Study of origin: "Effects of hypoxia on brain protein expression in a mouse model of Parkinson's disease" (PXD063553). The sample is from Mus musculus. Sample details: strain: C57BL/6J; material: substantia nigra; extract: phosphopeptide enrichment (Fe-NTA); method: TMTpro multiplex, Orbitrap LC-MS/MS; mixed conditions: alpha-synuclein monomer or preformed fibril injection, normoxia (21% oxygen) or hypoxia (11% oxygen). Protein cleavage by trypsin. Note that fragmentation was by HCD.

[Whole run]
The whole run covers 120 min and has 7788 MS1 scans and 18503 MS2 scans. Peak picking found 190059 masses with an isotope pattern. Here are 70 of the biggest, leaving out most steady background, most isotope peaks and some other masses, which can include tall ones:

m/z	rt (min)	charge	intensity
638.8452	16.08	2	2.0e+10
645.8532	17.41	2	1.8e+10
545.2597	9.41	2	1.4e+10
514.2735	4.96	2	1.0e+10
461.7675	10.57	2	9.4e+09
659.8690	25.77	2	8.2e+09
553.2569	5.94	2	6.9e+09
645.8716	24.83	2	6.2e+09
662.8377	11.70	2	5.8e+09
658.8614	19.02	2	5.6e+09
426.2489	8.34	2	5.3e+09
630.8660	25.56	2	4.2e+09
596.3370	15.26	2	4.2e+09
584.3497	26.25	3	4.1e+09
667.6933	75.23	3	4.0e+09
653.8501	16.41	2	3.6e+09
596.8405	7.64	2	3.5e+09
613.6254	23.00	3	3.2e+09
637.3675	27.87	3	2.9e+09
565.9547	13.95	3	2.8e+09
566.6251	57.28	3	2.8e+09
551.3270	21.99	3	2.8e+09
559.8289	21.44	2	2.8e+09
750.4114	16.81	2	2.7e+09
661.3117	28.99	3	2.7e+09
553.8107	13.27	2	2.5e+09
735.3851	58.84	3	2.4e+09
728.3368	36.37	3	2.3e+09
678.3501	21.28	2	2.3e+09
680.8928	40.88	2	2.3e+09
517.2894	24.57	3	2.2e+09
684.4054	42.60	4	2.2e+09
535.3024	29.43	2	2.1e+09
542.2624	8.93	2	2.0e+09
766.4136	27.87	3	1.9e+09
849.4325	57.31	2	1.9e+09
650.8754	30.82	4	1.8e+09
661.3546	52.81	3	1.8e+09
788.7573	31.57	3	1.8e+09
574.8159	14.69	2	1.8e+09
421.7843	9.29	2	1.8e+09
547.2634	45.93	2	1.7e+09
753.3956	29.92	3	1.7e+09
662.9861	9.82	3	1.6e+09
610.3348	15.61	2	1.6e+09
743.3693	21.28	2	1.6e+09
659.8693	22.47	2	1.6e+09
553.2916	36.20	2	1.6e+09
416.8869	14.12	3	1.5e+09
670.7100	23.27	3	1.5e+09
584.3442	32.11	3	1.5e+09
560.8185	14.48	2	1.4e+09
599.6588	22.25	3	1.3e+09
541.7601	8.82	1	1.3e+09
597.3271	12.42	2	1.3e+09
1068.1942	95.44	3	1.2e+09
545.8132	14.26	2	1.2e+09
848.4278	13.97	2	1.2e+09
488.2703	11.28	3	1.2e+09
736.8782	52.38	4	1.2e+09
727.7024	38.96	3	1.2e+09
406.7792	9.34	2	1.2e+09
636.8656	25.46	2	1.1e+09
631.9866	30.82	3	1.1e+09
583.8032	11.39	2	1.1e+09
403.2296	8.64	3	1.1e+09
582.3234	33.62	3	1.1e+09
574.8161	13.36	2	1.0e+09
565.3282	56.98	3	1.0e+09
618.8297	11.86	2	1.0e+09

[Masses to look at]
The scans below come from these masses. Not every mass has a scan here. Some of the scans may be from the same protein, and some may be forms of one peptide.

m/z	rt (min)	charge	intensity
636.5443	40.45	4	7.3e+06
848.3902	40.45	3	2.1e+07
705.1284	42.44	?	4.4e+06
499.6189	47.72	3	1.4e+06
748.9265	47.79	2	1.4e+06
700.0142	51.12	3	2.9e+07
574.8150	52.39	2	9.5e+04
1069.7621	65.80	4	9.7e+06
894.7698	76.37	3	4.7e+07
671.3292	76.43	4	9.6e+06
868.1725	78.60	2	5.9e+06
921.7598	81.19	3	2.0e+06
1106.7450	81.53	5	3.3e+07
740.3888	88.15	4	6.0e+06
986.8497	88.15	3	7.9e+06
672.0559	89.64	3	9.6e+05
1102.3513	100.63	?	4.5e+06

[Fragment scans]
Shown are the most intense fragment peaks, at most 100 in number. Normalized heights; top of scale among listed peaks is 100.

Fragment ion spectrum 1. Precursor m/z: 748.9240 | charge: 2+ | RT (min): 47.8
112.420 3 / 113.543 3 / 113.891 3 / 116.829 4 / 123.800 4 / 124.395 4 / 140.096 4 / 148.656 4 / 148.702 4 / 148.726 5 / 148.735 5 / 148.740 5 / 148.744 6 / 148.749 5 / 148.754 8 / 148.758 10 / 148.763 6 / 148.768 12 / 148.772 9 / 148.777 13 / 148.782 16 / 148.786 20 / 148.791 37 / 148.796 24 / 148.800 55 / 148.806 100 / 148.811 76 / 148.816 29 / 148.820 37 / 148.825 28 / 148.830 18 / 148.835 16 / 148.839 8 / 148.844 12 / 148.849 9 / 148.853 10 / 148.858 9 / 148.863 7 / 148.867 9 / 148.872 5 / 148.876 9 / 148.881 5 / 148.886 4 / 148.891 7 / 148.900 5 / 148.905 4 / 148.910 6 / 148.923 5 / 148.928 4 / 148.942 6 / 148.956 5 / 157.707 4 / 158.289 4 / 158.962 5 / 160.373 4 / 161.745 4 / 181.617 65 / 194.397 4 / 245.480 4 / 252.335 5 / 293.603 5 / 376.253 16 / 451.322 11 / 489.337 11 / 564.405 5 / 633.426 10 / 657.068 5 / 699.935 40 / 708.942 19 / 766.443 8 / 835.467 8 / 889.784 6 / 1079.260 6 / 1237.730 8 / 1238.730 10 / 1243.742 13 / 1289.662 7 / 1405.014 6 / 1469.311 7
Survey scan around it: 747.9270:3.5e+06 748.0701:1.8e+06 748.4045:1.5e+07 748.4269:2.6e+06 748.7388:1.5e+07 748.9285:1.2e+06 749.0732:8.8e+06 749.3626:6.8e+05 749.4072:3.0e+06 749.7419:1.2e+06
Best match: [+304.2071]-ALYNS[+79.9663]IK[+304.2071]
Conf.: fairly high, 90%
Explained peaks:
451.32  y1
564.41  y2
376.25  b1
489.34  b2
766.44  b4
633.43  y3-H3PO4
835.47  b5-H3PO4
699.94  prec-H3PO4^2

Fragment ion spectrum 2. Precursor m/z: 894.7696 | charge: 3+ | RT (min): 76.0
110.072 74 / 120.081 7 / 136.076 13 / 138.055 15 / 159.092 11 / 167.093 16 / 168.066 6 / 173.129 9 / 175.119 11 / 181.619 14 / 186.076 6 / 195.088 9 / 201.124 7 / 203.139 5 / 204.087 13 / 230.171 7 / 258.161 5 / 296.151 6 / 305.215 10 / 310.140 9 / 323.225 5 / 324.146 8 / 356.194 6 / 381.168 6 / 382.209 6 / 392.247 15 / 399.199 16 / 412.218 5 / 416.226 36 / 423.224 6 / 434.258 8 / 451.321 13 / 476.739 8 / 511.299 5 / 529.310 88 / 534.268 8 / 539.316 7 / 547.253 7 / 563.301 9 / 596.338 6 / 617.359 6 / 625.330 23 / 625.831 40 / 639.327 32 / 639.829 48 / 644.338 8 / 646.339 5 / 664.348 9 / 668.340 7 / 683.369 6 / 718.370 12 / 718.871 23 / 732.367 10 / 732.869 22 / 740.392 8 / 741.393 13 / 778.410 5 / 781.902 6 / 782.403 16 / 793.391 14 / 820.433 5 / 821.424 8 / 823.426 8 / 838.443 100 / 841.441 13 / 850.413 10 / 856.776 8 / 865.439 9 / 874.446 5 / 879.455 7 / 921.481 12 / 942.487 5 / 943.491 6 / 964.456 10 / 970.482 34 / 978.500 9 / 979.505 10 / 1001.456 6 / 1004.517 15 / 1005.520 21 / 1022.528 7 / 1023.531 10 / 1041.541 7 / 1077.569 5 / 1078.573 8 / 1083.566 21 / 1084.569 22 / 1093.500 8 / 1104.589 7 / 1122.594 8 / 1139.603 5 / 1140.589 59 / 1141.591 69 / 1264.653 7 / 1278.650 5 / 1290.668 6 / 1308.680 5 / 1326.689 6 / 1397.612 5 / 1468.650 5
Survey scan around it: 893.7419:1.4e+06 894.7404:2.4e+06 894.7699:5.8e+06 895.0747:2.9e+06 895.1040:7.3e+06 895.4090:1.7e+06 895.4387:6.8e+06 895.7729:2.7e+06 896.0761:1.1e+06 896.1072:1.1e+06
Best match: [+304.2071]-SFGSGTELGHWVTT[+79.9663]PPDIPGSR
Conf.: high, 98%
Explained peaks:
175.12  y1
416.23  y4
529.31  y5
644.34  y6
741.39  y7
838.44  y8
392.25  b1
539.32  b2
596.34  b3
683.37  b4
740.39  b5
841.44  b6
970.48  b7
1083.57  b8
1140.59  b9
639.33  b10^2
732.37  b11^2
781.90  b12^2
399.20  y4-NH3
511.30  y5-H2O
820.43  y8-H2O
821.42  y8-NH3
921.48  y9-H3PO4
1001.46  y9-H2O
1022.53  y10-H3PO4
823.43  b6-H2O
942.49  a7
167.09  GH-CO internal
173.13  VT-CO internal
195.09  GH internal
201.12  VT internal
296.15  HW-CO internal
310.14  PPD internal
324.15  HW internal
381.17  GHW internal
423.22  PPDI internal
110.07  Imm-H
120.08  Imm-F
159.09  Imm-W
305.22  tag ion
639.83  b10^2 isotope
1084.57  b8 isotope
1141.59  b9 isotope

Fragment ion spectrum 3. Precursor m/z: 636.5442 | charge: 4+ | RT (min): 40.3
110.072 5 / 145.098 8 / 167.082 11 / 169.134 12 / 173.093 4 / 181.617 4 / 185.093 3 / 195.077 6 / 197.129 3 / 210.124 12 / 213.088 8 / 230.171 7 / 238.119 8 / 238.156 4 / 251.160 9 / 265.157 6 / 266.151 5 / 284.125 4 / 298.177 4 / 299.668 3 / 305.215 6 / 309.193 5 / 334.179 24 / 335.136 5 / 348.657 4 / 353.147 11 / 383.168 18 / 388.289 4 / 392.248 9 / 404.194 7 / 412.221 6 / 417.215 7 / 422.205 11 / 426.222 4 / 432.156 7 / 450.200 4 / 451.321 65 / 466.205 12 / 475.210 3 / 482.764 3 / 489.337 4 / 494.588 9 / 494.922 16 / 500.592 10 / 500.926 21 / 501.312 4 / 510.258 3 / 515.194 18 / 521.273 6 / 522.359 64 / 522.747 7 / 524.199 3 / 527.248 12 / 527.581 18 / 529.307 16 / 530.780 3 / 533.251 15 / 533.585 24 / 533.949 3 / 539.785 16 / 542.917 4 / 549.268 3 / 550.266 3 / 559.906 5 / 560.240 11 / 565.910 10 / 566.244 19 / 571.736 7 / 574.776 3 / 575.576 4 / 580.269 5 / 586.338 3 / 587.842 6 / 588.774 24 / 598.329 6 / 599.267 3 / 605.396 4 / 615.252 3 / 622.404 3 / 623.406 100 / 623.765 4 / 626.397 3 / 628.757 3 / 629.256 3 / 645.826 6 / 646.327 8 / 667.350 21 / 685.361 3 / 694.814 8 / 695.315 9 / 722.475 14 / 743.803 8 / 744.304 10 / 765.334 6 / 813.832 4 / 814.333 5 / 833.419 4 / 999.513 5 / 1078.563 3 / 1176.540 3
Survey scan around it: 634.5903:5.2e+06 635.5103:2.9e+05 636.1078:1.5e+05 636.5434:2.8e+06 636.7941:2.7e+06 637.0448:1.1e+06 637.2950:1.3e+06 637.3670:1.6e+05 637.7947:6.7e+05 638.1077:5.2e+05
Best match: [+304.2071]-SHS[+79.9663]S[+79.9663]PSLNPDAS[+79.9663]PVTAK[+304.2071]
Conf.: high, 98%
Explained peaks:
451.32  y1
522.36  y2
623.41  y3
722.48  y4
392.25  b1
529.31  b2
265.16  b2^2
348.66  b3^2
432.16  b4^2
524.20  b6^2
743.80  b10^2
605.40  y3-H2O
586.34  y9-H3PO4^2
598.33  b3-H3PO4
299.67  b3-H3PO4^2
765.33  b4-H3PO4
383.17  b4-H3PO4^2
475.21  b6-H3PO4^2
515.19  b6-H2O^2
571.74  b7-H2O^2
1176.54  b8-H3PO4
588.77  b8-H3PO4^2
628.76  b8-H2O^2
694.81  b10-H3PO4^2
813.83  b12-H3PO4^2
501.31  a2
145.10  TA-CO internal
167.08  PS-H2O internal
169.13  PV-CO internal
173.09  TA internal
185.09  PS internal
197.13  PV internal
213.09  PD internal
284.13  PDA internal
298.18  PSL internal
412.22  PSLN internal
110.07  Imm-H
305.22  tag ion
629.26  b8-H2O^2 isotope
695.32  b10-H3PO4^2 isotope
744.30  b10^2 isotope
814.33  b12-H3PO4^2 isotope

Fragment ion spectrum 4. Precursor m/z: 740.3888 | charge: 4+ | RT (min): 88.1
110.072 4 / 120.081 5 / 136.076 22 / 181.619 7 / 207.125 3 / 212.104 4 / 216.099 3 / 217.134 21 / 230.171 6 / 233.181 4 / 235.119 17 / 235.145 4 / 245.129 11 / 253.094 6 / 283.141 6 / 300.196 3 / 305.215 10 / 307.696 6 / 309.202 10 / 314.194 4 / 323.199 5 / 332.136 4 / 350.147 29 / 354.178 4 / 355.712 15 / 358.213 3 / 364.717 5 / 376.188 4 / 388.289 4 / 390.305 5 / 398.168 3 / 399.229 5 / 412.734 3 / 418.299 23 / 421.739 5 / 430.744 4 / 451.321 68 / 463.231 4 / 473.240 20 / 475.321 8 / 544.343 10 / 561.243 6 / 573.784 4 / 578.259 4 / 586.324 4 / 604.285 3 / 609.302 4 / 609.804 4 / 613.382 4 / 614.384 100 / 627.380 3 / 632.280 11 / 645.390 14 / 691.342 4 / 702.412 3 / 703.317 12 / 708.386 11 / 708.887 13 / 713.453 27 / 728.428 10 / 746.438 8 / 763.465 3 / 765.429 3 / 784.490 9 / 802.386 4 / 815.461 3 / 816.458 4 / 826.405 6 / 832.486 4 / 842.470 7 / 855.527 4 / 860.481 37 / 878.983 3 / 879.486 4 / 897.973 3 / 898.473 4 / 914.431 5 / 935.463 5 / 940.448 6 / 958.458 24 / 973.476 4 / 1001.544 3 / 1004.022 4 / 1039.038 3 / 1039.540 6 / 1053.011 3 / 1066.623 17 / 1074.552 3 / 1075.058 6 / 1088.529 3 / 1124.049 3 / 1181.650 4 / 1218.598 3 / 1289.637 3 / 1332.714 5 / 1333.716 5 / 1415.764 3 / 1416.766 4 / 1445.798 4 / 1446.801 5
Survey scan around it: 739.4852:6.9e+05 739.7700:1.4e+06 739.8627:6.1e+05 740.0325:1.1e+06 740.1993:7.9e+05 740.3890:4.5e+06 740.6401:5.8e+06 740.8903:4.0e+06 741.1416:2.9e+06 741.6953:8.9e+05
Best match: [+304.2071]-IGS[+79.9663]TTNPFLDIPHDPNAAVYK[+304.2071]
Conf.: fairly high, 95%
Explained peaks:
451.32  y1
614.38  y2
307.70  y2^2
713.45  y3
784.49  y4
855.53  y5
1066.62  y7
1181.65  y8
1415.76  y10
708.39  y10^2
878.98  y13^2
586.32  y13^3
418.30  b1
475.32  b2
958.46  b6
544.34  b3-H3PO4
645.39  b4-H3PO4
746.44  b5-H3PO4
826.41  b5-H2O
860.48  b6-H3PO4
940.45  b6-H2O
1332.71  b10-H3PO4
1445.80  b11-H3PO4
897.97  b14-H3PO4^2
1039.04  b17-H3PO4^2
1074.55  b18-H3PO4^2
390.31  a1
207.13  PH-CO internal
212.10  NP internal
216.10  TN internal
217.13  PF-CO internal
235.12  PH internal
245.13  PF internal
253.09  HD internal
283.14  PNA internal
350.15  PHD internal
354.18  PNAA internal
358.21  PFL internal
376.19  FLD internal
398.17  DPNA internal
463.23  DIPH internal
473.24  PFLD internal
561.24  PHDPN internal
632.28  PHDPNA internal
110.07  Imm-H
120.08  Imm-F
136.08  Imm-Y
305.22  tag ion
708.89  y10^2 isotope
879.49  y13^2 isotope
898.47  b14-H3PO4^2 isotope
1039.54  b17-H3PO4^2 isotope
1075.06  b18-H3PO4^2 isotope
1333.72  b10-H3PO4 isotope
1416.77  y10 isotope
1446.80  b11-H3PO4 isotope

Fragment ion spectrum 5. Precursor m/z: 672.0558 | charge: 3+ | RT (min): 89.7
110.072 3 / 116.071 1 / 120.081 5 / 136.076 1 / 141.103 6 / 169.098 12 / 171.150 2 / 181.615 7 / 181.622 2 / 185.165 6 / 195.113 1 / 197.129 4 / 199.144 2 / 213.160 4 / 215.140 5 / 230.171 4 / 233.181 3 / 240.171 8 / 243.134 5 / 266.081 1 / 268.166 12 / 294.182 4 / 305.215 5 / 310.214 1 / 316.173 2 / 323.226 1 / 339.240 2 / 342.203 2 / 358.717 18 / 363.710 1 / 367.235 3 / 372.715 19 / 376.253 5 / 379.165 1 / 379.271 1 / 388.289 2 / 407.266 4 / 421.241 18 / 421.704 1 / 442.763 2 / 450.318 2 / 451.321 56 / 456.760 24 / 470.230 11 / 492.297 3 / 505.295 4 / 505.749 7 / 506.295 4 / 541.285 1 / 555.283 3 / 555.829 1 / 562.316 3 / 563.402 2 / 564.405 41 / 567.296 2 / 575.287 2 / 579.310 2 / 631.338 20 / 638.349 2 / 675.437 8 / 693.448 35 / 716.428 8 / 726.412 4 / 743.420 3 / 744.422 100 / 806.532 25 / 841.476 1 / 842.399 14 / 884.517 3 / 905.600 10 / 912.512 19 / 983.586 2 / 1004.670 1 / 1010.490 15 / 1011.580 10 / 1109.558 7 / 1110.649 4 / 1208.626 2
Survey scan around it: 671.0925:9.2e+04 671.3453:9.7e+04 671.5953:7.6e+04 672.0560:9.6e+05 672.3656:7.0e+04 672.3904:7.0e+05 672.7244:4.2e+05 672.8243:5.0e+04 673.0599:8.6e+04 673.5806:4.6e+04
Best match: [+304.2071]-AEGS[+79.9663]LPAVVIEIK[+304.2071]
Conf.: high, 99%
Explained peaks:
451.32  y1
564.41  y2
693.45  y3
806.53  y4
905.60  y5
1004.67  y6
376.25  b1
505.30  b2
562.32  b3
842.40  b5
1010.49  b7
1109.56  b8
1208.63  b9
675.44  y3-H2O
631.34  b4-H3PO4
744.42  b5-H3PO4
841.48  b6-H3PO4
912.51  b7-H3PO4
1011.58  b8-H3PO4
1110.65  b9-H3PO4
141.10  PA-CO internal
169.10  PA internal
171.15  VV-CO internal
185.17  VI-CO internal
199.14  VV internal
213.16  VI internal
215.14  IE-CO internal
243.13  IE internal
268.17  PAV internal
342.20  VIE internal
367.24  PAVV internal
305.22  tag ion

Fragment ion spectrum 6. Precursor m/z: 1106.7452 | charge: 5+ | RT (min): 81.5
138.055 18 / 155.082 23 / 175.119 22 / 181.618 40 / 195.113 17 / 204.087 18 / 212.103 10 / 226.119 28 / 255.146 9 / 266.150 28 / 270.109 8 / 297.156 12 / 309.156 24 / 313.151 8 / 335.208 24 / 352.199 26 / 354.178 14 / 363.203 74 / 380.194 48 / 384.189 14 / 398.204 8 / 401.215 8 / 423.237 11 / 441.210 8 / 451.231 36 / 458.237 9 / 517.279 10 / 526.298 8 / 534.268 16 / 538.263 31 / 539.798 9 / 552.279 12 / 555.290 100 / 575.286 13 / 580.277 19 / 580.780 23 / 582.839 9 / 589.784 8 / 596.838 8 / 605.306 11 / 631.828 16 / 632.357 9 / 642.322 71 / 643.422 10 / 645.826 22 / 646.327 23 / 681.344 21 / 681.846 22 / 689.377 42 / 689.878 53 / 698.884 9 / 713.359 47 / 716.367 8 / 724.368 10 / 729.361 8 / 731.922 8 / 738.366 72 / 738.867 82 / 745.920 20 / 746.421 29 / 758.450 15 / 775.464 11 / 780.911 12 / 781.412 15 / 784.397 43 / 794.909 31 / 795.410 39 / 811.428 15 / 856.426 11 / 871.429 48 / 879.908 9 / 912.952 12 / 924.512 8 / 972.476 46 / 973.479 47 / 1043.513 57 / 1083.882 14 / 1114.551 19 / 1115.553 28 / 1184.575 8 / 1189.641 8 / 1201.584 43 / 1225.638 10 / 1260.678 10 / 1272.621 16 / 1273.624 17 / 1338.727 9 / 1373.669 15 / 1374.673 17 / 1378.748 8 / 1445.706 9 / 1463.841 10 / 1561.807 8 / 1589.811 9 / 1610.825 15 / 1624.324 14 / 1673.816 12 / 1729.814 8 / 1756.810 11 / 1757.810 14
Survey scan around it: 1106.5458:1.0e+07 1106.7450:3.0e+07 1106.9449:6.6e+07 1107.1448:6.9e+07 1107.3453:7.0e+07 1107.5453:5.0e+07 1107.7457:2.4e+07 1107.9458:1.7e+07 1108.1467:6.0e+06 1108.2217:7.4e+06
Best match: no reliable match

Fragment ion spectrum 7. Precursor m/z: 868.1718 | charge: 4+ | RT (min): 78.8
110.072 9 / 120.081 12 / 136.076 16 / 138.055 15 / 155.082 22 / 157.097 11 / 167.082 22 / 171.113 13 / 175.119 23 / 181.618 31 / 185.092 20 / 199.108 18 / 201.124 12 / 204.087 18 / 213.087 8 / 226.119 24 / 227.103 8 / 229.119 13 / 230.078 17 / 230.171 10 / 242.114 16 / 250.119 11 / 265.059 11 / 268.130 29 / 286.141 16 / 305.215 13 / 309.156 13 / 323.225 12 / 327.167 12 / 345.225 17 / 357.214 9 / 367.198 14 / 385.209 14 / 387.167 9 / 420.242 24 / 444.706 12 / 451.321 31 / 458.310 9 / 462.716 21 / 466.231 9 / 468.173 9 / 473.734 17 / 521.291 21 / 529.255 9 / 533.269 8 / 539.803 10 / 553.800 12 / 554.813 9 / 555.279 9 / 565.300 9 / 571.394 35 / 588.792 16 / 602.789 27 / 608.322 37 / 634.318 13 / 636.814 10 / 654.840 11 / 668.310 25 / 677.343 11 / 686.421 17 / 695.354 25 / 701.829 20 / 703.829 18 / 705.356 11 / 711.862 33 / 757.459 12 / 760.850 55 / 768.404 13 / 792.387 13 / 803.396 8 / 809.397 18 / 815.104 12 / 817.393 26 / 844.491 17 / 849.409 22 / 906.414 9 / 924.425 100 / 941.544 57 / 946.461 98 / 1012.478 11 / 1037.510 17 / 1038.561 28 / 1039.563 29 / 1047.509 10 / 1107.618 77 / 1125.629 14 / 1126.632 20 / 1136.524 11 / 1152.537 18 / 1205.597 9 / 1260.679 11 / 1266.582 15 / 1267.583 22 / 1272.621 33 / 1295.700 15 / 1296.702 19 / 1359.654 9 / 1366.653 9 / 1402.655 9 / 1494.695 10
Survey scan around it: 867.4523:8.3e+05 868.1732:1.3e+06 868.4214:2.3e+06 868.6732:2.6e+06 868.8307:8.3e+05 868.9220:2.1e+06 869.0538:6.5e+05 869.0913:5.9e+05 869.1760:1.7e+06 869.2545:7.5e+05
Best match: unknown

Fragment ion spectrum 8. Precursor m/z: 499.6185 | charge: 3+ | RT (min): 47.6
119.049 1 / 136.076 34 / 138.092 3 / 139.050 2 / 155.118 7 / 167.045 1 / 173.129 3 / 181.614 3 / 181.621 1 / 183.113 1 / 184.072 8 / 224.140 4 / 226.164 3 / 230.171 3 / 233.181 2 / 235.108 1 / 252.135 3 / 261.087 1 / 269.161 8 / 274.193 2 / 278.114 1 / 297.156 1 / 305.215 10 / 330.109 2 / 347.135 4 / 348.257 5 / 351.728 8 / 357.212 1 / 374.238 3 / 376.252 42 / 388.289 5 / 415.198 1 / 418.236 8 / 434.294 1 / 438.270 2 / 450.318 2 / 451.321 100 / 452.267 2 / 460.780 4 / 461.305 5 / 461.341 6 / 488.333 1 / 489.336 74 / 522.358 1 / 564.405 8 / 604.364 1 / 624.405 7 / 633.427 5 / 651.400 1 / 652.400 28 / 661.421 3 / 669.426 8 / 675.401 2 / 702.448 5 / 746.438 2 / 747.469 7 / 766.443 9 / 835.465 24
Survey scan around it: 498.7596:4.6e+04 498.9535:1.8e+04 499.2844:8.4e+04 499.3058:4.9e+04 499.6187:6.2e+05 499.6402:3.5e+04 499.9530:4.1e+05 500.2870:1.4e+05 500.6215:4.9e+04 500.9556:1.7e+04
Same neutral mass as scan 1, at another charge and at about the same time. Shared peaks include that scan's b1, b2, b4, y1 and y2.
Best match: [+304.2071]-ALYNS[+79.9663]IK[+304.2071]
Conf.: high, 99%
Explained peaks:
451.32  y1
226.16  y1^2
564.41  y2
376.25  b1
489.34  b2
652.40  b3
766.44  b4
434.29  y1-NH3
274.19  y2-NH3^2
633.43  y3-H3PO4
747.47  y4-H3PO4
374.24  y4-H3PO4^2
835.47  b5-H3PO4
348.26  a1
461.34  a2
624.41  a3
278.11  YN internal
136.08  Imm-Y
305.22  tag ion

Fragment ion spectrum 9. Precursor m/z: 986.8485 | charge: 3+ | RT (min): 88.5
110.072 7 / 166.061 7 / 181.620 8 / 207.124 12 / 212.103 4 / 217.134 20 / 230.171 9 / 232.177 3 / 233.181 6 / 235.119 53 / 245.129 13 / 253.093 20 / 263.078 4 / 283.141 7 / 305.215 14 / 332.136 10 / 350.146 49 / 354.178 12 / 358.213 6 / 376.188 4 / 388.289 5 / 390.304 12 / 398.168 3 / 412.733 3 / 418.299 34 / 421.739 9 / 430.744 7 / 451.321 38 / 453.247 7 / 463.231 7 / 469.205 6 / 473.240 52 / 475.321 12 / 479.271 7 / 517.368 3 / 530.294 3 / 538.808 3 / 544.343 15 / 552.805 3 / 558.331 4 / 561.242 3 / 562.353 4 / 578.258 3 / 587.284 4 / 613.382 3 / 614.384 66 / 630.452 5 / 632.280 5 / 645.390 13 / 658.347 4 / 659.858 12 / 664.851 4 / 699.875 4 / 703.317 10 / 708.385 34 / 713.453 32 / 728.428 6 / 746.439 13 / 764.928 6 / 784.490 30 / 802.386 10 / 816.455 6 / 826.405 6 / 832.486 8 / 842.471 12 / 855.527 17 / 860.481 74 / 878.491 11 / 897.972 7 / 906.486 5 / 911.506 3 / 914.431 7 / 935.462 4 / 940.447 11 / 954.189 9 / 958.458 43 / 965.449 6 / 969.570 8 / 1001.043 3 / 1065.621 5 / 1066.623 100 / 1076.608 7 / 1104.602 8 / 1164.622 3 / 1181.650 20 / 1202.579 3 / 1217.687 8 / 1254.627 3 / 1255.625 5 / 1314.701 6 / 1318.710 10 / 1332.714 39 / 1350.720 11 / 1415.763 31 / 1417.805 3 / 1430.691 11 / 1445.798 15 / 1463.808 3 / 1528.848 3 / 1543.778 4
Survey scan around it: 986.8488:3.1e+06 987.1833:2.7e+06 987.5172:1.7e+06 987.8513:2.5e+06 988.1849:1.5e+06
The same neutral mass as scan 4, at another charge and at about the same time. A modification may sit on another residue here, which would move the fragments between the two sites. The peaks in common include that scan's y2, y3, y4, y5, y7, y8, y10 and y10^2.
Best match: [+304.2071]-IGST[+79.9663]TNPFLDIPHDPNAAVYK[+304.2071]
Conf.: low, 55%
Other possibilities: [+304.2071]-IGS[+79.9663]TTNPFLDIPHDPNAAVYK[+304.2071] (low, 40%); [+304.2071]-IGSTT[+79.9663]NPFLDIPHDPNAAVYK[+304.2071] (very low, 5%)
Explained peaks, assuming the first:
451.32  y1
614.38  y2
713.45  y3
784.49  y4
855.53  y5
969.57  y6
1066.62  y7
1181.65  y8
1318.71  y9
659.86  y9^2
1415.76  y10
708.39  y10^2
1528.85  y11
764.93  y11^2
1001.04  y15^2
418.30  b1
475.32  b2
562.35  b3
958.46  b6
1202.58  b8
1430.69  b10
1543.78  b11
1164.62  y8-NH3
699.88  y10-NH3^2
544.34  b3-H2O
645.39  b4-H3PO4
746.44  b5-H3PO4
826.41  b5-H2O
860.48  b6-H3PO4
940.45  b6-H2O
1104.60  b8-H3PO4
1217.69  b9-H3PO4
1332.71  b10-H3PO4
1445.80  b11-H3PO4
897.97  b14-H3PO4^2
390.30  a1
954.19  prec-H3PO4^3
207.12  PH-CO internal
212.10  NP internal
217.13  PF-CO internal
235.12  PH internal
245.13  PF internal
253.09  HD internal
283.14  PNA internal
350.15  PHD internal
354.18  PNAA internal
358.21  PFL internal
376.19  FLD internal
398.17  DPNA internal
453.25  PNAAV internal
463.23  DIPH internal
473.24  PFLD internal
561.24  PHDPN internal
632.28  PHDPNA internal
110.07  Imm-H
305.22  tag ion

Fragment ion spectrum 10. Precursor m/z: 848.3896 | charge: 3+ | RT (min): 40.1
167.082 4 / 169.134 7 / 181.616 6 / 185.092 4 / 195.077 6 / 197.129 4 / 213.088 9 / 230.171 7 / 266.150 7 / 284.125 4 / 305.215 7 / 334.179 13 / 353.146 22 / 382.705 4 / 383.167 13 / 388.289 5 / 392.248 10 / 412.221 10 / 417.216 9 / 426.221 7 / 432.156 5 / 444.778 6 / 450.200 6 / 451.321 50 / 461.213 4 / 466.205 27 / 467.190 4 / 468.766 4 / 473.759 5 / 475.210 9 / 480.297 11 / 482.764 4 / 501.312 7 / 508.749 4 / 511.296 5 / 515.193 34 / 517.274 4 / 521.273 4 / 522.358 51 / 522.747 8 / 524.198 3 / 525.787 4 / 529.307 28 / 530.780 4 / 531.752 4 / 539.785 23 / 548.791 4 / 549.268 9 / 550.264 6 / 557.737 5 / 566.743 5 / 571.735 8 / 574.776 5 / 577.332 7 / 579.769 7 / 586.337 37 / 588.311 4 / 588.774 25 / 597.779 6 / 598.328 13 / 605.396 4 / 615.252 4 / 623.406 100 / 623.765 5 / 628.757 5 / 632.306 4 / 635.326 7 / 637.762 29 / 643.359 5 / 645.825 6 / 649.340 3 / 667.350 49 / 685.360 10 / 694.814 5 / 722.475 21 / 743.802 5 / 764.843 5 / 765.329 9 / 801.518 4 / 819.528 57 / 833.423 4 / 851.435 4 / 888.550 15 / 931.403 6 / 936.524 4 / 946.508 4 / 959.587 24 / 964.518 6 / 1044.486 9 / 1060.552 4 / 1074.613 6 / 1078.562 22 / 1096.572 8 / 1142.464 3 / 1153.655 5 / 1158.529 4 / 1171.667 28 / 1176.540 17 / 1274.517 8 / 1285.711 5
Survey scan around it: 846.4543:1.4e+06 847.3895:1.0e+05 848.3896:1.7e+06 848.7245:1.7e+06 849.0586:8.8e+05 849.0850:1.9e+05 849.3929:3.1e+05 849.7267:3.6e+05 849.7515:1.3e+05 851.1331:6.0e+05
The same neutral mass as scan 3, in a different charge state and at about the same time. Shared peaks include scan 3's b2, b4^2, b6^2, b10^2, y1, y2, y3 and y4.
Best match: [+304.2071]-SHS[+79.9663]S[+79.9663]PSLNPDAS[+79.9663]PVTAK[+304.2071]
Conf.: fairly high, 95%
Explained peaks:
451.32  y1
522.36  y2
623.41  y3
722.48  y4
819.53  y5
635.33  y9^2
392.25  b1
529.31  b2
432.16  b4^2
524.20  b6^2
1274.52  b8
637.76  b8^2
743.80  b10^2
605.40  y3-H2O
801.52  y5-H2O
888.55  y6-H3PO4
444.78  y6-H3PO4^2
959.59  y7-H3PO4
480.30  y7-H3PO4^2
1074.61  y8-H3PO4
1171.67  y9-H3PO4
586.34  y9-H3PO4^2
1285.71  y10-H3PO4
643.36  y10-H3PO4^2
511.30  b2-H2O
598.33  b3-H3PO4
765.33  b4-H3PO4
383.17  b4-H3PO4^2
475.21  b6-H3PO4^2
515.19  b6-H2O^2
1142.46  b7-H2O
531.75  b7-H3PO4^2
571.74  b7-H2O^2
1176.54  b8-H3PO4
588.77  b8-H3PO4^2
628.76  b8-H2O^2
694.81  b10-H3PO4^2
501.31  a2
167.08  PS-H2O internal
169.13  PV-CO internal
185.09  PS internal
197.13  PV internal
213.09  PD internal
284.13  PDA internal
412.22  PSLN internal
305.22  tag ion

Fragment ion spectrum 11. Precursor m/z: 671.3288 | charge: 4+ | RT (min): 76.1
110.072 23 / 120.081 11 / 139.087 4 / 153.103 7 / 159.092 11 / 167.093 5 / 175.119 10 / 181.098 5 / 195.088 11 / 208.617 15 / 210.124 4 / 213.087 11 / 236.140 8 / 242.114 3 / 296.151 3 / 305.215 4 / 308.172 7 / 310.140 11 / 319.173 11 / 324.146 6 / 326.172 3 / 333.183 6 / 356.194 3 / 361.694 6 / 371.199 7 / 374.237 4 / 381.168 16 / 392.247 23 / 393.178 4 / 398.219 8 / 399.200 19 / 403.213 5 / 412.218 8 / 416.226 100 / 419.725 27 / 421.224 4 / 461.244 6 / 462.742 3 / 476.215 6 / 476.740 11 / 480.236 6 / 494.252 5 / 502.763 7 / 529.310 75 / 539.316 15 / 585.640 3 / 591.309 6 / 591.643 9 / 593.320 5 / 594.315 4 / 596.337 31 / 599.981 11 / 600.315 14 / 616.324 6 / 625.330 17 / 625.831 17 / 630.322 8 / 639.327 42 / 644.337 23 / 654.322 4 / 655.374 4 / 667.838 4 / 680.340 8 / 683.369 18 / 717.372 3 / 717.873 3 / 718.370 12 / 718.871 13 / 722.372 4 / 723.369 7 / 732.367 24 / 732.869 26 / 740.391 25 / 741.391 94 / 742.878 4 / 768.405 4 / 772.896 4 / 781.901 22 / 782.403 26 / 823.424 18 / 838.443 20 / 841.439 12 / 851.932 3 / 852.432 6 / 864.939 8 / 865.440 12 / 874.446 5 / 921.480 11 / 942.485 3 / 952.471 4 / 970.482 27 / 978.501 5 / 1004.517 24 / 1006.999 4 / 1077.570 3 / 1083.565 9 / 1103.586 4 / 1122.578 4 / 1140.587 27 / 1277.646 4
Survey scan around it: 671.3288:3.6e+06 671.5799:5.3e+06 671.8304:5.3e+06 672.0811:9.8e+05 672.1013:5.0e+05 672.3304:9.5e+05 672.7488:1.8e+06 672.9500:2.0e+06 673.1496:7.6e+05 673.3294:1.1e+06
The same neutral mass as scan 2, in a different charge state and at about the same time. Recurring here: that scan's b11^2, b12^2, y1, y4, y5, y6, y7 and y8.
Best match: [+304.2071]-SFGSGTELGHWVTT[+79.9663]PPDIPGSR
Conf.: high, 99%
Explained peaks:
175.12  y1
319.17  y3
416.23  y4
208.62  y4^2
529.31  y5
644.34  y6
741.39  y7
371.20  y7^2
838.44  y8
419.73  y8^2
392.25  b1
539.32  b2
596.34  b3
683.37  b4
740.39  b5
841.44  b6
970.48  b7
1083.57  b8
1140.59  b9
1277.65  b10
639.33  b10^2
732.37  b11^2
781.90  b12^2
398.22  y4-H2O
399.20  y4-NH3
921.48  y9-H3PO4
461.24  y9-H3PO4^2
823.42  b6-H2O
952.47  b7-H2O
1122.58  b9-H2O
630.32  b10-H2O^2
772.90  b12-H2O^2
655.37  a4
942.49  a7
167.09  GH-CO internal
195.09  GH internal
213.09  PD internal
242.11  PGS internal
296.15  HW-CO internal
308.17  LGH internal
310.14  PPD internal
324.15  HW internal
326.17  PDI internal
381.17  GHW internal
480.24  GHWV internal
494.25  LGHW internal
110.07  Imm-H
120.08  Imm-F
159.09  Imm-W
305.22  tag ion
732.87  b11^2 isotope
782.40  b12^2 isotope

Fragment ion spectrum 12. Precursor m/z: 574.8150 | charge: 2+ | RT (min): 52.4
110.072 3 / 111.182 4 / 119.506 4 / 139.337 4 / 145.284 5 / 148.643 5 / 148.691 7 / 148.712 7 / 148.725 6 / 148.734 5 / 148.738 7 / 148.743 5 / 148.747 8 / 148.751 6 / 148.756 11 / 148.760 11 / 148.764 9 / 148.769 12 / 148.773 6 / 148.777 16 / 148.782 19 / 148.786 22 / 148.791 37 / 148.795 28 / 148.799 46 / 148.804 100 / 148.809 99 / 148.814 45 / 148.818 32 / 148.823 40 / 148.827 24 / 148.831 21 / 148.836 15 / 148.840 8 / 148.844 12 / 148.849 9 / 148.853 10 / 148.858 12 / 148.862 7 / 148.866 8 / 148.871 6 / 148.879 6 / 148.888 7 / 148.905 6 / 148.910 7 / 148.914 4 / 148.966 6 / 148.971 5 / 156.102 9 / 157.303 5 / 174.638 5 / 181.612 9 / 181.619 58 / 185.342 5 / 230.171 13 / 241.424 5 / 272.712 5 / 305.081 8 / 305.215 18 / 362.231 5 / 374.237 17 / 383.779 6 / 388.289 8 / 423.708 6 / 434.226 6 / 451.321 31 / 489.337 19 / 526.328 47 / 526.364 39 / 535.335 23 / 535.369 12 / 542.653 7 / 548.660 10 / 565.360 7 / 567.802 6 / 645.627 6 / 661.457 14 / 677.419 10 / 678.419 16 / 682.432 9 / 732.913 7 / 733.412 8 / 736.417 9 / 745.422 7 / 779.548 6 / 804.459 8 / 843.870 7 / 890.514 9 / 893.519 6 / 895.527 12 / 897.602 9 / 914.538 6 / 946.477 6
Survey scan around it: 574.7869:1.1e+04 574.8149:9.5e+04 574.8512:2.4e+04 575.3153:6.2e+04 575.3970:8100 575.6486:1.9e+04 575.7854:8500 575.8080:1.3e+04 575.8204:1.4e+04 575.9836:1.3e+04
Best match: none found

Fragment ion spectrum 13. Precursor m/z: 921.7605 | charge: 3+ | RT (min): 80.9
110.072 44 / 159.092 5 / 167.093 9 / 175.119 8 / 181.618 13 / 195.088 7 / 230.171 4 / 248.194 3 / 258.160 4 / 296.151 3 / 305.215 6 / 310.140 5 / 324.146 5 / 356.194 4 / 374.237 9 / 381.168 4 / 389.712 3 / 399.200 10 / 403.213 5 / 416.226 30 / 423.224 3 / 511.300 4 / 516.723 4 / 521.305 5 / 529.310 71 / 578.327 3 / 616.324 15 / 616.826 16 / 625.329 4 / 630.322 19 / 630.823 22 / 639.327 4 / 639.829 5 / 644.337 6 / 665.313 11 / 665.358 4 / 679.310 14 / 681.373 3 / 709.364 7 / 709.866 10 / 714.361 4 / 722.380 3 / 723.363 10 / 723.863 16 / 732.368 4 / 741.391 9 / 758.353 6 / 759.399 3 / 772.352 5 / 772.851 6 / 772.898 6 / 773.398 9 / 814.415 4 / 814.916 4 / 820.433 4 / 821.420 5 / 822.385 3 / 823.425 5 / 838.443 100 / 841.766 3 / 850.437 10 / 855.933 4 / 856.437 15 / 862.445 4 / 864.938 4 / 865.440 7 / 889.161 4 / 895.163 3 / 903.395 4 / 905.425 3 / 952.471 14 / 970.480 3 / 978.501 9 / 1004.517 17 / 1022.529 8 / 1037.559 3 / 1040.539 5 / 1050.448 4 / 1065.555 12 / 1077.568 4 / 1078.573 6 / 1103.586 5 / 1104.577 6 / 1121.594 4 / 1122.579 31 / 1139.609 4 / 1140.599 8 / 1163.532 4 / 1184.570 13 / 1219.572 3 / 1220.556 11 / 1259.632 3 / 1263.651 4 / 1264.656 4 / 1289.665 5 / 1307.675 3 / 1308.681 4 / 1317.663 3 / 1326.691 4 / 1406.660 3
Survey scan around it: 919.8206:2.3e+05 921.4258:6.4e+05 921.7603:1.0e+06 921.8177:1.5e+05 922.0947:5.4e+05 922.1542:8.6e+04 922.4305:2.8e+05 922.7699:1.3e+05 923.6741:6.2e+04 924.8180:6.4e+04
Best match: [+304.2071]-S[+79.9663]FGSGTELGHWVTT[+79.9663]PPDIPGSR with an M+1 precursor
Conf.: fairly high, 90%
Other possibilities: [+304.2071]-S[+79.9663]FGSGTELGHWVT[+79.9663]TPPDIPGSR with an M+1 precursor (very low, 10%)
Explained peaks, assuming the first:
175.12  y1
416.23  y4
529.31  y5
644.34  y6
741.39  y7
838.44  y8
1219.57  y11
1050.45  b7
1163.53  b8
1220.56  b9
679.31  b10^2
772.35  b11^2
399.20  y4-NH3
511.30  y5-H2O
820.43  y8-H2O
821.42  y8-NH3
1022.53  y10-H3PO4
1121.59  y11-H3PO4
1307.68  y12-H3PO4
521.31  b2-H3PO4
578.33  b3-H3PO4
665.36  b4-H3PO4
722.38  b5-H3PO4
823.43  b6-H3PO4
903.40  b6-H2O
952.47  b7-H3PO4
1065.56  b8-H3PO4
1122.58  b9-H3PO4
1259.63  b10-H3PO4
630.32  b10-H3PO4^2
723.36  b11-H3PO4^2
772.90  b12-H3PO4^2
167.09  GH-CO internal
195.09  GH internal
296.15  HW-CO internal
310.14  PPD internal
324.15  HW internal
381.17  GHW internal
423.22  PPDI internal
110.07  Imm-H
159.09  Imm-W
305.22  tag ion
630.82  b10-H3PO4^2 isotope
723.86  b11-H3PO4^2 isotope
772.85  b11^2 isotope
773.40  b12-H3PO4^2 isotope
1308.68  y12-H3PO4 isotope

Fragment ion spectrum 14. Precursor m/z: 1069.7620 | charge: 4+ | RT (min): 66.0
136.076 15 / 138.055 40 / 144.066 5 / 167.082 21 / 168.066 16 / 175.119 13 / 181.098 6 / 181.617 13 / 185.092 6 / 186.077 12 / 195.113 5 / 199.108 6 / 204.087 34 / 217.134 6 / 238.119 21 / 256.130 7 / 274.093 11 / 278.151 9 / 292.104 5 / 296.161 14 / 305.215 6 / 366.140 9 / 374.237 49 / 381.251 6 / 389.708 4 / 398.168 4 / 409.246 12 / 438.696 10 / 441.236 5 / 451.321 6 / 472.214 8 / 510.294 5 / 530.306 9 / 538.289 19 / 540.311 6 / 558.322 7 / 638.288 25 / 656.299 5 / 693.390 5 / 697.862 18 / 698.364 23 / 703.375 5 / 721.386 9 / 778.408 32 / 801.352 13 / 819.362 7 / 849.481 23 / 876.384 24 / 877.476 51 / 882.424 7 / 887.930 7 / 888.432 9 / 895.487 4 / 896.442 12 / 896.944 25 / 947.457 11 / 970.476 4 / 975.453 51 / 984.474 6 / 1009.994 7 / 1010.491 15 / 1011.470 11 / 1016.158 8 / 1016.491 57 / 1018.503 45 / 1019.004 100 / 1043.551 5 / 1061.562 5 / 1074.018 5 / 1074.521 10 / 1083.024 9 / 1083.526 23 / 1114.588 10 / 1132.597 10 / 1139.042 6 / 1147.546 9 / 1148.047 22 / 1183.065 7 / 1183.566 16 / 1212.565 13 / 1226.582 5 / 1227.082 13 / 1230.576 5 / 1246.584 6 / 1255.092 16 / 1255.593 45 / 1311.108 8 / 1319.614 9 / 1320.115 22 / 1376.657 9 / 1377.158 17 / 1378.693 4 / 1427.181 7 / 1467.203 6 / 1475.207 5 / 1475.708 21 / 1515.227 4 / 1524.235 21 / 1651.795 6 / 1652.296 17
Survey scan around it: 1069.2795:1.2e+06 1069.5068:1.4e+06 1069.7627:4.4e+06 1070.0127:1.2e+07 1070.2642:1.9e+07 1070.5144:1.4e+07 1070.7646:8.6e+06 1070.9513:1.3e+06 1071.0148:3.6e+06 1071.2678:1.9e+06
Best match: [+304.2071]-S[+79.9663]PSYGVPSAPPTLEGSAEEPFPGGGEGPRPGPSSEQLNR
Conf.: high, 99%
Explained peaks:
175.12  y1
530.31  y4
697.86  y13^2
896.44  y18^2
1018.50  y20^2
1083.02  y21^2
1147.55  y22^2
1183.07  y23^2
1226.58  y24^2
1255.09  y25^2
1319.61  y26^2
1475.21  y29^2
1016.16  y30^3
472.21  b1
656.30  b3
819.36  b4
876.38  b5
975.45  b6
1230.58  b9
887.93  y18-NH3^2
1009.99  y20-NH3^2
1074.02  y21-H2O^2
1074.52  y21-NH3^2
1139.04  y22-NH3^2
1246.58  y25-NH3^2
1311.11  y26-NH3^2
1515.23  y30-NH3^2
558.32  b3-H3PO4
638.29  b3-H2O
721.39  b4-H3PO4
801.35  b4-H2O
778.41  b5-H3PO4
877.48  b6-H3PO4
1061.56  b8-H3PO4
1132.60  b9-H3PO4
1212.57  b9-H2O
947.46  a6
238.12  PSA-H2O internal
256.13  PSA internal
278.15  PPT-H2O internal
296.16  PPT internal
398.17  PGGGE internal
409.25  PPTL internal
441.24  PTLE internal
538.29  PPTLE internal
136.08  Imm-Y
305.22  tag ion
698.36  y13^2 isotope
888.43  y18-NH3^2 isotope
896.94  y18^2 isotope
1010.49  y20-NH3^2 isotope
1019.00  y20^2 isotope
1083.53  y21^2 isotope
1148.05  y22^2 isotope
1183.57  y23^2 isotope
1227.08  y24^2 isotope
1255.59  y25^2 isotope
1320.12  y26^2 isotope

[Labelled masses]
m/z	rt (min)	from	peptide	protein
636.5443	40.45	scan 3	[+304.2071]-SHS[+79.9663]S[+79.9663]PSLNPDAS[+79.9663]PVTAK[+304.2071]	Psd3
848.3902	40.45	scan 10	[+304.2071]-SHS[+79.9663]S[+79.9663]PSLNPDAS[+79.9663]PVTAK[+304.2071]	Psd3
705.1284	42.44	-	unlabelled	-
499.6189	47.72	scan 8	[+304.2071]-ALYNS[+79.9663]IK[+304.2071]	Psd3
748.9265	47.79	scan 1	[+304.2071]-ALYNS[+79.9663]IK[+304.2071]	Psd3
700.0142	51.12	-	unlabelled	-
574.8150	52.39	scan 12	unlabelled	-
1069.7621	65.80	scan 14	[+304.2071]-S[+79.9663]PSYGVPSAPPTLEGSAEEPFPGGGEGPRPGPSSEQLNR	Slc25a46
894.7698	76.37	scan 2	[+304.2071]-SFGSGTELGHWVTT[+79.9663]PPDIPGSR	Slc25a46
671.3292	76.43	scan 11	[+304.2071]-SFGSGTELGHWVTT[+79.9663]PPDIPGSR	Slc25a46
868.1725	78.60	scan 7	unlabelled	-
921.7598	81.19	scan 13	[+304.2071]-S[+79.9663]FGSGTELGHWVTT[+79.9663]PPDIPGSR with an M+1 precursor (site uncertain)	Slc25a46
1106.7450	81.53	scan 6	unlabelled	-
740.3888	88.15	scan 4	[+304.2071]-IGS[+79.9663]TTNPFLDIPHDPNAAVYK[+304.2071]	Psd3
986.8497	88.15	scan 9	[+304.2071]-IGST[+79.9663]TNPFLDIPHDPNAAVYK[+304.2071] (site uncertain)	Psd3
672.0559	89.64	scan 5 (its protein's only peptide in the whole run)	[+304.2071]-AEGS[+79.9663]LPAVVIEIK[+304.2071]	Slc30a1 (rests on one peptide)
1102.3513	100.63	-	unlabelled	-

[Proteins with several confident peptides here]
- Scans 1, 3, 4, 8, 9 and 10: 3 peptides of PH and SEC7 domain-containing protein 3 (Psd3, Q2PFD7). These scans cover residues 715-721, 757-777 and 998-1014 of its 1037 residues.
- Scans 2, 11, 13 and 14: 2 peptides of Mitochondrial outer membrane protein SLC25A46 (Slc25a46, Q9CQS4). These scans cover residues 32-53 and 61-99 of its 418 residues.